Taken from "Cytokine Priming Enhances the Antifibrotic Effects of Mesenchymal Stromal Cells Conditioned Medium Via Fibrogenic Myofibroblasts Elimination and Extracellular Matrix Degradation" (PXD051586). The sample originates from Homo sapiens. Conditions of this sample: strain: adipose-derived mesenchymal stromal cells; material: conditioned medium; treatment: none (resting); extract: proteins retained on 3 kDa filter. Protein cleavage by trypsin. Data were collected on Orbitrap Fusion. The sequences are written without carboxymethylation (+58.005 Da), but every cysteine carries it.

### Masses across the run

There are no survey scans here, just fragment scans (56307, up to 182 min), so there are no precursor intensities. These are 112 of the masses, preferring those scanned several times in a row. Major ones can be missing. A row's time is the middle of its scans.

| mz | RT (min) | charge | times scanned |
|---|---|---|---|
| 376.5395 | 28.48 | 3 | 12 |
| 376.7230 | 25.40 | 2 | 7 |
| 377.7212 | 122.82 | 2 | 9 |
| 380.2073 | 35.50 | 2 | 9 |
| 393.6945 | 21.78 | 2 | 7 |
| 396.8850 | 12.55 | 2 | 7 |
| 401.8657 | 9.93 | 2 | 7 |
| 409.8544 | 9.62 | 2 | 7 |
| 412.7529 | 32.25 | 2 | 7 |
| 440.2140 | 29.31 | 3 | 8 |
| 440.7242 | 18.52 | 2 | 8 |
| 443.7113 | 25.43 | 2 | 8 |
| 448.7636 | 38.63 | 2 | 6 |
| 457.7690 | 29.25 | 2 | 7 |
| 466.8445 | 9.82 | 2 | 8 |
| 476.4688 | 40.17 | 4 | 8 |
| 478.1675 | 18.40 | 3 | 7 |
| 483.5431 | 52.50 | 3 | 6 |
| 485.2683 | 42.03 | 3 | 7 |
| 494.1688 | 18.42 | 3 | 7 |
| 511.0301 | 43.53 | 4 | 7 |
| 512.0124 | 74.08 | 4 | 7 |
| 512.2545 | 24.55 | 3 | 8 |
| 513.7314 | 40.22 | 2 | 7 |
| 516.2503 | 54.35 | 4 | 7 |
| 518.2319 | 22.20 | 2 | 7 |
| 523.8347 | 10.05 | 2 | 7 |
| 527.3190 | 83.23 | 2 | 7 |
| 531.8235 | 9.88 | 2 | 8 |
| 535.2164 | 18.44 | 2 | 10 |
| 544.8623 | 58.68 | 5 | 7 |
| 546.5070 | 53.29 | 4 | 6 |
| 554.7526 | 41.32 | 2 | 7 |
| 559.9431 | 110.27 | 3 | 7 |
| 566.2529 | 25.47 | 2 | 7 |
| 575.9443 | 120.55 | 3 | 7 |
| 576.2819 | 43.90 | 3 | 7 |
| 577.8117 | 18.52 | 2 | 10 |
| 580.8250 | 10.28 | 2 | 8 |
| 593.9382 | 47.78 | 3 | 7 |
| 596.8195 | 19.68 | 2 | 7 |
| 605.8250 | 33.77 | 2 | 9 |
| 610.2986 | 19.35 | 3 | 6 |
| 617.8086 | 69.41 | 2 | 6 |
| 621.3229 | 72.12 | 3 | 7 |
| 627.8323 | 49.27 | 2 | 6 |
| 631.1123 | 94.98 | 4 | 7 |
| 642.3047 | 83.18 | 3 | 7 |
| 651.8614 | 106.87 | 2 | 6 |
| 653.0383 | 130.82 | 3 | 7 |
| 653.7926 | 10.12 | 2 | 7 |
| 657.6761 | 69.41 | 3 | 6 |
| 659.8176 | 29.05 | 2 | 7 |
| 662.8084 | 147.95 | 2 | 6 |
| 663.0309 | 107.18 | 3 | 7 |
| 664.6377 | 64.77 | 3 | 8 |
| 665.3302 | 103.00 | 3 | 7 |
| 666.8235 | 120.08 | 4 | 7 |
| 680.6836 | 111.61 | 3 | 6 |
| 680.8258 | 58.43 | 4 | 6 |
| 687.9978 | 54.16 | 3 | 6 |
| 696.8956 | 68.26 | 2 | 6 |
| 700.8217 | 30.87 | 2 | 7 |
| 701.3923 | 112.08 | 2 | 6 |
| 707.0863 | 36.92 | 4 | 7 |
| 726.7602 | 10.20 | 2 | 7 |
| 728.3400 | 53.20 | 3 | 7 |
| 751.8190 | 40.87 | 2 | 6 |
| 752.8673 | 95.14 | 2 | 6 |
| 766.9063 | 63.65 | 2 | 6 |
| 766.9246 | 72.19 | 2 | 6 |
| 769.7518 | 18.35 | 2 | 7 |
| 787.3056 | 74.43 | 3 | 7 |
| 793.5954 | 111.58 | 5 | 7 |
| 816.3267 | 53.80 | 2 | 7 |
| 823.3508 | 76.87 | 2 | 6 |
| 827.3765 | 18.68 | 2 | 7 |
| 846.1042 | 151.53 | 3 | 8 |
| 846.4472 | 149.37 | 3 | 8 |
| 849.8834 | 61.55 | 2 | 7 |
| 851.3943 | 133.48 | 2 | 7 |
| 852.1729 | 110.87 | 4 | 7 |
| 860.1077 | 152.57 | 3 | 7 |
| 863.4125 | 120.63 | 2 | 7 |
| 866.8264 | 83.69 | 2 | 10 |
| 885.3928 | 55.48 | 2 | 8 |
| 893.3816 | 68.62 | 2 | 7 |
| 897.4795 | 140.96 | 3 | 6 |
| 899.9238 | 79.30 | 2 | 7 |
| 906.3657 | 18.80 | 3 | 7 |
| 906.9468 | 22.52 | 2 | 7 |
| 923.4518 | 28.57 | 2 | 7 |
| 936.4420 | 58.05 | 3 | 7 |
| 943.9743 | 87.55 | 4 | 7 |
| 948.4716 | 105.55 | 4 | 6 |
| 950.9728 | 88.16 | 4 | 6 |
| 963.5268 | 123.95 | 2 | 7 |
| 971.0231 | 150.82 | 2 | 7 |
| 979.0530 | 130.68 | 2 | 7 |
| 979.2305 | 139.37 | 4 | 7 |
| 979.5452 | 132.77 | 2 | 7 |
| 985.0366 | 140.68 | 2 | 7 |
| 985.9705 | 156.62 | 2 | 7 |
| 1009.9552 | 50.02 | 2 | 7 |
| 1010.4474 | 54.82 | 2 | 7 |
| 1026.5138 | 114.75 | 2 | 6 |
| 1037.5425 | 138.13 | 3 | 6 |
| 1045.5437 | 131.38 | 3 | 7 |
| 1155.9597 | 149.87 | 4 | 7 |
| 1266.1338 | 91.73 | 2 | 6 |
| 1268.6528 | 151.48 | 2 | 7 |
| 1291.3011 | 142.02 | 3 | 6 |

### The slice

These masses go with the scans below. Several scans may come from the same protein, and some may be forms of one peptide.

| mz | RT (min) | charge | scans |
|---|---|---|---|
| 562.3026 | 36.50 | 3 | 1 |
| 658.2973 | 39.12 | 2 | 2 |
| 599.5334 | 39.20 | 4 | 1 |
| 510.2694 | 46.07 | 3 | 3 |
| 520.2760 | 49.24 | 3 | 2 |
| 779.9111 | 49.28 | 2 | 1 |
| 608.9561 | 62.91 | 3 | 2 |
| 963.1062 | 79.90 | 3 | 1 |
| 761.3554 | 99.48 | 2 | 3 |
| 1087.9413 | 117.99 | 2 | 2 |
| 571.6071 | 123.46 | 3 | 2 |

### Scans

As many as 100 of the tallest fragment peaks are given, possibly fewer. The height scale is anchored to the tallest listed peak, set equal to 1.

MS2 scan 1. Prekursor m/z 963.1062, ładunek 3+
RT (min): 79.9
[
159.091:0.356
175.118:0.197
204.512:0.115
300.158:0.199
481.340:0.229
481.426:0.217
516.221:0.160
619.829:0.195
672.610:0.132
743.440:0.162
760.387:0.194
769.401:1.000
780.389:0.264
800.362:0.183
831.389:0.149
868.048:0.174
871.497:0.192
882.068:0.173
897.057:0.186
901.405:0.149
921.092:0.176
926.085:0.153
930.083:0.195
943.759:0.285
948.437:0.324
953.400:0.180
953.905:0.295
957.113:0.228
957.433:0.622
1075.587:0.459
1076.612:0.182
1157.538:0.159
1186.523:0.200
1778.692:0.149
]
Putative peptide: unassigned

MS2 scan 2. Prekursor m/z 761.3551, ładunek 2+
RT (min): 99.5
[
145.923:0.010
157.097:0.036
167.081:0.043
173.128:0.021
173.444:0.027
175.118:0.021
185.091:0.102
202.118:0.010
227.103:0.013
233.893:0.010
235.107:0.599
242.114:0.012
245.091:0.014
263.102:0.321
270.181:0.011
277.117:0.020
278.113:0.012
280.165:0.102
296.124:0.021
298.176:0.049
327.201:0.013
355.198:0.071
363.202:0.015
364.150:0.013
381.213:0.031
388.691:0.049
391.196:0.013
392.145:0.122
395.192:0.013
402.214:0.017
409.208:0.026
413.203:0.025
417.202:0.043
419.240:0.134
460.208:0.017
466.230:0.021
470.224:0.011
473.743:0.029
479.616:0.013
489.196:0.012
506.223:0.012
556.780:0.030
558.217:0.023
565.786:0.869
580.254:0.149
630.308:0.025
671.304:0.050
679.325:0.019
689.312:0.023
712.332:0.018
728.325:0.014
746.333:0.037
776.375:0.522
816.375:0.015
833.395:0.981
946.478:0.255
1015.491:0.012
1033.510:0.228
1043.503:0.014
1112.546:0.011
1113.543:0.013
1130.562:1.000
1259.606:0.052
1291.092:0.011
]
Putative peptide: DFEPSLGPVCPFR
Probability correct: 99%
Peaks accounted for: internal-PS-CO at 157.10; internal-PS-H2O at 167.08; y1 at 175.12; internal-PS at 185.09; internal-EP at 227.10; a2 at 235.11; b2-H2O at 245.09; b2 at 263.10; internal-FE at 277.12; internal-PSL-H2O at 280.17; internal-PSL at 298.18; internal-PSLG at 355.20; a3 at 364.15; y6^2+ at 388.69; b3 at 392.15; y3-NH3 at 402.21; y7^2+ at 417.20; y3 at 419.24; y8^2+ at 473.74; b4 at 489.20; y10-H2O^2+ at 556.78; b5-H2O at 558.22; y10^2+ at 565.79; y4 at 580.25; y11^2+ at 630.31; b6-H2O at 671.30; y5 at 679.33; b6 at 689.31; b7-H2O at 728.33; b7 at 746.33; y6 at 776.38; y7-NH3 at 816.38; y7 at 833.40; y8 at 946.48; y9 at 1033.51; y10-H2O at 1112.55; y10-NH3 at 1113.54; y10 at 1130.56; y11 at 1259.61

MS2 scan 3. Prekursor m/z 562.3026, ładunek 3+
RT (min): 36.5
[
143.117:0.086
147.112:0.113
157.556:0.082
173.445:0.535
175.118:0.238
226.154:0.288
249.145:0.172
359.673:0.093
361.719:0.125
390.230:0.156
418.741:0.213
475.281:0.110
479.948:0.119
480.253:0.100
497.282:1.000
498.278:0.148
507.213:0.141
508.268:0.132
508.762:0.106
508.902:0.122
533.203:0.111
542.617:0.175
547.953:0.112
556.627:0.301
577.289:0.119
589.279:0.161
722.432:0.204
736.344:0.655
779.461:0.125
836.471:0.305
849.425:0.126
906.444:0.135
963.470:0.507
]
Putative peptide: RLCGTFLGGPKPPQR
Probability correct: 99%
Peaks accounted for: y1 at 175.12; internal-PK at 226.15; y4^2+ at 249.15; b6-H2O^2+ at 359.67; y6^2+ at 361.72; y7^2+ at 390.23; y8^2+ at 418.74; y9^2+ at 475.28; y4-NH3 at 480.25; y4 at 497.28; precursor-NH3^3+ at 556.63; b5 at 589.28; y6 at 722.43; b6 at 736.34; y7 at 779.46; y8 at 836.47; b7 at 849.43; b8 at 906.44; b9 at 963.47

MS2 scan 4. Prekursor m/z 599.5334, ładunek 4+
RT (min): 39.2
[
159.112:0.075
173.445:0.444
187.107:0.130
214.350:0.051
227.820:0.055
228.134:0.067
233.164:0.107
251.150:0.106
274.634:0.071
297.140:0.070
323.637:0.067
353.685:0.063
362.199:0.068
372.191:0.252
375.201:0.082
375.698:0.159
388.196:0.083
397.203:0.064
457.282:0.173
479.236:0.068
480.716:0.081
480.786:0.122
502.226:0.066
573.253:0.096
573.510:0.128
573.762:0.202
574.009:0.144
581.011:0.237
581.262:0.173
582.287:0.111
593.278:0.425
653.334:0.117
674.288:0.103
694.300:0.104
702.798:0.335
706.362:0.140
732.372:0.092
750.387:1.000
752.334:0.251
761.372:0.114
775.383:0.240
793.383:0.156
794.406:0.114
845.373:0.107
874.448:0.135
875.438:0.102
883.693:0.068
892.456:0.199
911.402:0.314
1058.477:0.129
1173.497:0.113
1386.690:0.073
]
Putative peptide: LHNNNISVVGSSDFCPPGHNTK
Probability correct: 99%
Peaks accounted for: internal-SV-CO at 159.11; internal-SV at 187.11; internal-NI at 228.13; b2 at 251.15; b5^2+ at 297.14; b6^2+ at 353.69; y3 at 362.20; y7^2+ at 375.70; b7-H2O^2+ at 388.20; b7^2+ at 397.20; b4 at 479.24; b5 at 593.28; y6 at 653.33; y12^2+ at 674.29; y13^2+ at 702.80; b6 at 706.36; y7-H2O at 732.37; y7 at 750.39; y14^2+ at 752.33; b7-H2O at 775.38; b7 at 793.38; y16^2+ at 845.37; b8-H2O at 874.45; b8-NH3 at 875.44; b8 at 892.46; y8 at 911.40; y9 at 1058.48; y10 at 1173.50

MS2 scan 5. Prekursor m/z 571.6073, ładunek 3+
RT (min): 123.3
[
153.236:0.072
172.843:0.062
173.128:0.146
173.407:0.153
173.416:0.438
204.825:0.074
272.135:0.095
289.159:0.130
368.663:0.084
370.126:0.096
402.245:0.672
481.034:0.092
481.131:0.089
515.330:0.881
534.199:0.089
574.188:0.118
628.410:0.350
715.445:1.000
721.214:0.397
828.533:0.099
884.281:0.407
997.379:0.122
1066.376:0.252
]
Putative peptide: none found

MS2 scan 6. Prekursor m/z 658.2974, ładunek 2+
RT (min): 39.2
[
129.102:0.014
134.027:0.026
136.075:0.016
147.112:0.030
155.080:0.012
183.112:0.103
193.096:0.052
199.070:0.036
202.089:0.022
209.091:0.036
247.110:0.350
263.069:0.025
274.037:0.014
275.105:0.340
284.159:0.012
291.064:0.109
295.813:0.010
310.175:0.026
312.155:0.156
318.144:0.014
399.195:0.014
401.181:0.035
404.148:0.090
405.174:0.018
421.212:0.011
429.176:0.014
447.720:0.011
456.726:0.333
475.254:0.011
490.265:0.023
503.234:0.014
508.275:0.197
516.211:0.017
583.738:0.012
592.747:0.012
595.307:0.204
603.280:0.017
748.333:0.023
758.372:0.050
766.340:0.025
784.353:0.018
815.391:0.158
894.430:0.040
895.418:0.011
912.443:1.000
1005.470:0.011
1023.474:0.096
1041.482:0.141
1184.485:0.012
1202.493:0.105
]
Putative peptide: ICEPGYSPTYK
Probability correct: 99%
Peaks accounted for: y1-H2O at 129.10; imm. Y at 136.08; y1 at 147.11; internal-PG at 155.08; a2 at 247.11; internal-CE-CO at 263.07; b2 at 275.11; internal-CE at 291.06; y2 at 310.18; internal-PGY at 318.14; y7-H2O^2+ at 399.20; b3 at 404.15; internal-PGYS at 405.17; y8-H2O^2+ at 447.72; y8^2+ at 456.73; y4-H2O at 490.27; y4 at 508.28; y10-H2O^2+ at 592.75; y5 at 595.31; internal-PGYSPT at 603.28; y6 at 758.37; y7 at 815.39; y8-H2O at 894.43; y8-NH3 at 895.42; y8 at 912.44; y9-H2O at 1023.47; y9 at 1041.48; y10-H2O at 1184.49; y10 at 1202.49

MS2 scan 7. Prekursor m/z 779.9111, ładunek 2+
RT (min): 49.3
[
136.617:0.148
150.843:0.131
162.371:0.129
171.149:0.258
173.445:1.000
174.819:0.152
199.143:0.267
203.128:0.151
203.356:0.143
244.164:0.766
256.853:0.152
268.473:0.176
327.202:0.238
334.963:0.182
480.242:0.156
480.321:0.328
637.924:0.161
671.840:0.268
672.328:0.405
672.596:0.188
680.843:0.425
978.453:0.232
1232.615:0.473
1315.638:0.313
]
Putative peptide: VVQCSDLGLDKVPK
Probability correct: 60%
Peaks accounted for: a2 at 171.15; b2 at 199.14; y2 at 244.16; b3 at 327.20; y12-H2O^2+ at 671.84; y12-NH3^2+ at 672.33; y12^2+ at 680.84; y11 at 1232.62; b12 at 1315.64

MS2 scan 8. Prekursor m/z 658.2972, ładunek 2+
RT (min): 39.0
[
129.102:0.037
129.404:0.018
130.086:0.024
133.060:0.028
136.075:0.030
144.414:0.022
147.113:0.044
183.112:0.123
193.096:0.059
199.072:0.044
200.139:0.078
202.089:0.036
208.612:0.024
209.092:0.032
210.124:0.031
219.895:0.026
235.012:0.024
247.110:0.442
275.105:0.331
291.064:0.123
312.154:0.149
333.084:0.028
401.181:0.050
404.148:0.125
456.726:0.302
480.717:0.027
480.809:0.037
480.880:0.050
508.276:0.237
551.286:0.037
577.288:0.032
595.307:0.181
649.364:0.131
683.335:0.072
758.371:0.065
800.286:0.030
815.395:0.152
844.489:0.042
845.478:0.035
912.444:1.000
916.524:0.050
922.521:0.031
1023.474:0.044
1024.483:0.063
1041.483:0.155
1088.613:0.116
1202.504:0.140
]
The same precursor as scan 6 and at about the same time. Shared peaks include that scan's y4, y5, y6, y7, y8, y8^2+, y9 and y10.
Putative peptide: ICEPGYSPTYK
Probability correct: 99%
Peaks accounted for: y1-H2O at 129.10; y1-NH3 at 130.09; imm. Y at 136.08; y1 at 147.11; a2 at 247.11; b2 at 275.11; internal-CE at 291.06; b3 at 404.15; y8^2+ at 456.73; y4 at 508.28; y5 at 595.31; y6 at 758.37; y7 at 815.40; y8 at 912.44; y9-H2O at 1023.47; y9 at 1041.48; y10 at 1202.50

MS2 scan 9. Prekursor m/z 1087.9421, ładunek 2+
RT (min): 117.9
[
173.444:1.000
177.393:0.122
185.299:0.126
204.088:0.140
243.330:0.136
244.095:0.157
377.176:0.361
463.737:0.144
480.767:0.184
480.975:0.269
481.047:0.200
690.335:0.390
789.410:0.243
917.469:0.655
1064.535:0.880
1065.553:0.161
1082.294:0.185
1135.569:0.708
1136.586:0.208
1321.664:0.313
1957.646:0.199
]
Putative peptide: DQGSCGSCWAFGAVEAISDR
Probability correct: 90%
Peaks accounted for: b2 at 244.10; y3 at 377.18; y6 at 690.34; y7 at 789.41; y9 at 917.47; y10 at 1064.54; y11 at 1135.57; y12 at 1321.66

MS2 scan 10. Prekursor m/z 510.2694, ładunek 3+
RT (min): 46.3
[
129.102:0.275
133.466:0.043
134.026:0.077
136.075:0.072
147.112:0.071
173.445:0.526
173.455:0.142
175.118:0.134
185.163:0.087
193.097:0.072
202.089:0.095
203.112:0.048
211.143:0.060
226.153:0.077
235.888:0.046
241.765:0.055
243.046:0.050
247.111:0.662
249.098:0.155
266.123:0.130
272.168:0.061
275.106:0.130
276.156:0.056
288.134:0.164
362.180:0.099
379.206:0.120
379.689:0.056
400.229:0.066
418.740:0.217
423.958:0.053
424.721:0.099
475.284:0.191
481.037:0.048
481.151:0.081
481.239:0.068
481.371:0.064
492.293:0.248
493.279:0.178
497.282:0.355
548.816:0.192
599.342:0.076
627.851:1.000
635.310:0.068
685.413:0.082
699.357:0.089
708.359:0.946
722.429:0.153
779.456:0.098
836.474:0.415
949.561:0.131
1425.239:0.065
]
Against scan 3, this peptide measures about 156.10 Da lighter. The peaks in common include that scan's y1, y4, y6, y7, y8, y8^2+ and y9^2+.
Putative peptide: LCGTFLGGPKPPQR
Probability correct: 99%
Peaks accounted for: y1 at 175.12; internal-PK at 226.15; a2 at 247.11; b2 at 275.11; y3 at 400.23; y8^2+ at 418.74; y9^2+ at 475.28; y4 at 497.28; y10^2+ at 548.82; y11^2+ at 599.34; y12^2+ at 627.85; y13-H2O^2+ at 699.36; y13^2+ at 708.36; y6 at 722.43; y7 at 779.46; y8 at 836.47; y9 at 949.56

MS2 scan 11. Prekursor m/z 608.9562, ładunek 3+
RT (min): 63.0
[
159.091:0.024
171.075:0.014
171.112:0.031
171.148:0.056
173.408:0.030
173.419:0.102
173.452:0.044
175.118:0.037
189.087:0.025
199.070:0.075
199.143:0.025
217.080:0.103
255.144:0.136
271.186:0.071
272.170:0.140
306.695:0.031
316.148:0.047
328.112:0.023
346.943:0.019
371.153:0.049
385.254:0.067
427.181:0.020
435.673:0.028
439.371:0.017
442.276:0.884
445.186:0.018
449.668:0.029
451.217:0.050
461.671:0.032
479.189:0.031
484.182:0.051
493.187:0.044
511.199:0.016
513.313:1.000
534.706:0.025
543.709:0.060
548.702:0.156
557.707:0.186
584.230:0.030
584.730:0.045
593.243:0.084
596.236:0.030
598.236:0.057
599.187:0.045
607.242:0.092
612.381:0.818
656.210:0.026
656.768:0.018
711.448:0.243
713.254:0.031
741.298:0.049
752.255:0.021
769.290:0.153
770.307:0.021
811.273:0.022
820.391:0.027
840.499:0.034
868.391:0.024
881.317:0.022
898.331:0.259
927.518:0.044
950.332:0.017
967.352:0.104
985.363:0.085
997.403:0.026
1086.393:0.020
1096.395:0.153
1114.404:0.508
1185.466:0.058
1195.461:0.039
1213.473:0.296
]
Putative peptide: GQDHCGIESEVVAGIPR
Probability correct: 99%
Peaks accounted for: internal-GI at 171.11; internal-VV-CO at 171.15; y1 at 175.12; internal-ES-CO at 189.09; internal-ES-H2O at 199.07; internal-VV at 199.14; internal-ES at 217.08; y2-NH3 at 255.14; y2 at 272.17; y6^2+ at 306.70; internal-SEV at 316.15; y3 at 385.25; y4 at 442.28; b8^2+ at 449.67; b9-H2O^2+ at 484.18; b9^2+ at 493.19; y5 at 513.31; b10-H2O^2+ at 548.70; b10^2+ at 557.71; b11-H2O^2+ at 598.24; b5 at 599.19; b11^2+ at 607.24; y6 at 612.38; b6 at 656.21; b12^2+ at 656.77; y7 at 711.45; a7 at 741.30; b7-NH3 at 752.26; b7 at 769.29; y15^2+ at 820.39; y8 at 840.50; b8 at 898.33; y9 at 927.52; b9-H2O at 967.35; b9 at 985.36; b10-H2O at 1096.40; b10 at 1114.40; b11-H2O at 1195.46; b11 at 1213.47

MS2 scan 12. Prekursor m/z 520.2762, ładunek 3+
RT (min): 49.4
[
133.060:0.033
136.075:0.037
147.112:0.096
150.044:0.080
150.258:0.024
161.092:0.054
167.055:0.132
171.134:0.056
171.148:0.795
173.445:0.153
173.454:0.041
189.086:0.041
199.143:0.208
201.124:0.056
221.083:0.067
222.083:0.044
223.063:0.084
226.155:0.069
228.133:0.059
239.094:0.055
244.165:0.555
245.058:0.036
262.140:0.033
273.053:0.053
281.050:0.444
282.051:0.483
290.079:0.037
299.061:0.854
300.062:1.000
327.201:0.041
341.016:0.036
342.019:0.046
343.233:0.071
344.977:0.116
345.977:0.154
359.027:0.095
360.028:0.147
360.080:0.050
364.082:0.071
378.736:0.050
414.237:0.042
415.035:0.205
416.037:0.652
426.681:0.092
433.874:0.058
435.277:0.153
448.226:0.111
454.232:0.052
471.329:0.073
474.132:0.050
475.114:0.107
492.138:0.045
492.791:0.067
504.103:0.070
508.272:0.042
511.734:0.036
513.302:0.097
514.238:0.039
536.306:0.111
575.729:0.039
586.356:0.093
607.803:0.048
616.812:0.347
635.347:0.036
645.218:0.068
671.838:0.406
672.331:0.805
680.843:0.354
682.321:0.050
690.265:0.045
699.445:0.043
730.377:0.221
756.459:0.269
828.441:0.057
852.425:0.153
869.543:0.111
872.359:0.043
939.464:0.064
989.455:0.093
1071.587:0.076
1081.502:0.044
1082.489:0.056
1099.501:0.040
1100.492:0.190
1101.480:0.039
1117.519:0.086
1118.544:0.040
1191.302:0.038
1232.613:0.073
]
Putative peptide: VVQCSDLGLDKVPK
Probability correct: 99%
Peaks accounted for: y1 at 147.11; a2 at 171.15; b2 at 199.14; y2-H2O at 226.16; internal-VQ at 228.13; y2 at 244.17; internal-QC at 290.08; b3 at 327.20; y3 at 343.23; internal-CSD at 364.08; y7^2+ at 378.74; internal-GLDK at 414.24; y8^2+ at 435.28; y12^3+ at 454.23; y4 at 471.33; internal-QCSD at 492.14; y9^2+ at 492.79; y10^2+ at 536.31; y5 at 586.36; y11-H2O^2+ at 607.80; y11^2+ at 616.81; y12-H2O^2+ at 671.84; y12-NH3^2+ at 672.33; y12^2+ at 680.84; b6 at 690.27; y6 at 699.45; y13^2+ at 730.38; y7 at 756.46; y8 at 869.54; y10 at 1071.59; y11 at 1232.61

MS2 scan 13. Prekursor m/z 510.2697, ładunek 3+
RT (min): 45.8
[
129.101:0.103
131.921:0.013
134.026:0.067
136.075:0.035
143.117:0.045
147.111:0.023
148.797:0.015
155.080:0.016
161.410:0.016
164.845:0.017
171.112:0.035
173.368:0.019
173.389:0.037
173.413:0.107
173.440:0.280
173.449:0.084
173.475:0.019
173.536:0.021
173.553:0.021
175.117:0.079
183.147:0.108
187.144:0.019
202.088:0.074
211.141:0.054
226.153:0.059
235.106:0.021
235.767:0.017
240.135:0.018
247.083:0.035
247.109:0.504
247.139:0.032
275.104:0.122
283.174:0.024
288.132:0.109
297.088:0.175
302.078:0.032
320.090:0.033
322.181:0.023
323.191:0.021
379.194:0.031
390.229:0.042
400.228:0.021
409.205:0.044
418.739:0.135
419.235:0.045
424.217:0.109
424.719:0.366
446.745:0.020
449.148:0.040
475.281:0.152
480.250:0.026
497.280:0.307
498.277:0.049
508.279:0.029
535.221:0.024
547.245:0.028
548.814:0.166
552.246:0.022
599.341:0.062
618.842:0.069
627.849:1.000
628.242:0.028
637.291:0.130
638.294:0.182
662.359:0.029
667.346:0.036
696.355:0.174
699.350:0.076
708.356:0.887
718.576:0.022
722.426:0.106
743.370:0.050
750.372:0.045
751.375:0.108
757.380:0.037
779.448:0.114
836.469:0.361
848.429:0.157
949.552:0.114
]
The same precursor as scan 10 and at about the same time. The peaks in common include scan 10's y8, y8^2+, y9, y9^2+, y10^2+, y11^2+, y12^2+ and y13^2+.
Putative peptide: LCGTFLGGPKPPQR
Probability correct: 99%
Peaks accounted for: internal-LG-CO at 143.12; internal-GP at 155.08; internal-LG at 171.11; y1 at 175.12; internal-PK at 226.15; a2 at 247.11; b2 at 275.10; internal-GPK at 283.17; internal-CGT-H2O at 302.08; internal-CGT at 320.09; y7^2+ at 390.23; y3 at 400.23; y8^2+ at 418.74; y9^2+ at 475.28; y4-NH3 at 480.25; y4 at 497.28; y10^2+ at 548.81; y11^2+ at 599.34; y12-H2O^2+ at 618.84; y12^2+ at 627.85; y13-H2O^2+ at 699.35; y13^2+ at 708.36; y6 at 722.43; y7 at 779.45; y8 at 836.47; y9 at 949.55

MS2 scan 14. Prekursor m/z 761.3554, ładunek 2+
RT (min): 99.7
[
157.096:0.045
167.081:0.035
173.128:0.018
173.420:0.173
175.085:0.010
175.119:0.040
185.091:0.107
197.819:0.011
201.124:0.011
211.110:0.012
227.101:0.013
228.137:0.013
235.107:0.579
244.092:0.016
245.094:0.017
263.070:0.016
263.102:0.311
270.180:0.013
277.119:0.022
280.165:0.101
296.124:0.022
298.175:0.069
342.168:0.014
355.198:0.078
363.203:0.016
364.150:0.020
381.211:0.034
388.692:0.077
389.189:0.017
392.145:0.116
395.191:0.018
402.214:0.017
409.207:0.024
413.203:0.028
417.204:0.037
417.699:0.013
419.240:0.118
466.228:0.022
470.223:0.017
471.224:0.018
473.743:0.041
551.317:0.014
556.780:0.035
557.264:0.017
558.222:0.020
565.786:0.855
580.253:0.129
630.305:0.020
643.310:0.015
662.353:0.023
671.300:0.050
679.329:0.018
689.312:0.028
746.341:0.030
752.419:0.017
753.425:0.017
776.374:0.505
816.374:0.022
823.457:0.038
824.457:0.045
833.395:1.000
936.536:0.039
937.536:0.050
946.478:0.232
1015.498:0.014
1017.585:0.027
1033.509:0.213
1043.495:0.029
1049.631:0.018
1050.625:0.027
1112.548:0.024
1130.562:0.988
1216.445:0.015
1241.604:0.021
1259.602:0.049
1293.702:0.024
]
Same precursor as scan 2 and at about the same time. Shared peaks include that scan's y7^2+, y8, y8^2+, y9, y10, y10^2+, y11 and y11^2+.
Putative peptide: DFEPSLGPVCPFR
Probability correct: 99%
Peaks accounted for: internal-PS-CO at 157.10; internal-PS-H2O at 167.08; internal-SL-CO at 173.13; y1 at 175.12; internal-PS at 185.09; internal-SL at 201.12; internal-EP at 227.10; a2 at 235.11; b2-H2O at 245.09; b2 at 263.10; internal-FE at 277.12; internal-PSL-H2O at 280.17; internal-PSL at 298.18; internal-PSLG at 355.20; a3 at 364.15; y6^2+ at 388.69; b3 at 392.15; y3-NH3 at 402.21; y7^2+ at 417.20; y3 at 419.24; y8^2+ at 473.74; internal-PSLGPV at 551.32; y10-H2O^2+ at 556.78; b5-H2O at 558.22; y10^2+ at 565.79; y4 at 580.25; y11^2+ at 630.31; b6-H2O at 671.30; y5 at 679.33; b6 at 689.31; b7 at 746.34; y6 at 776.37; y7-NH3 at 816.37; y7 at 833.40; y8 at 946.48; y9-H2O at 1015.50; y9 at 1033.51; y10-H2O at 1112.55; y10 at 1130.56; y11-H2O at 1241.60; y11 at 1259.60

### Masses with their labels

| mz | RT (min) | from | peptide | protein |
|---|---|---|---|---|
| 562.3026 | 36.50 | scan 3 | RLCGTFLGGPKPPQR | CTSB |
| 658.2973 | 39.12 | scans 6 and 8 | ICEPGYSPTYK | CTSB |
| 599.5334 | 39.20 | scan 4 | LHNNNISVVGSSDFCPPGHNTK | DCN |
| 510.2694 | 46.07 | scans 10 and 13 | LCGTFLGGPKPPQR | CTSB |
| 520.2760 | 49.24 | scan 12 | VVQCSDLGLDKVPK | DCN |
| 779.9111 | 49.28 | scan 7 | VVQCSDLGLDKVPK (uncertain) | DCN, if the peptide is right |
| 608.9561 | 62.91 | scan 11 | GQDHCGIESEVVAGIPR | CTSB |
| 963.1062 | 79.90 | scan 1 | unassigned | - |
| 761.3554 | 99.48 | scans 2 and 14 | DFEPSLGPVCPFR | DCN |
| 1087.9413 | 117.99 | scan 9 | DQGSCGSCWAFGAVEAISDR | CTSB |
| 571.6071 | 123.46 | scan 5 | unassigned | - |

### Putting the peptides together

- Scans 2, 4, 12 and 14: 3 peptides of Decorin (DCN, P07585). These scans cover residues 45-57, 64-77 and 299-320 of its 359 residues. Scan 7 may belong here too.
- Scans 3, 6, 8, 9, 10, 11 and 13: 5 peptides of Cathepsin B (CTSB, P07858). These scans cover residues 57-71, 101-120, 210-220 and 315-331 of its 339 residues.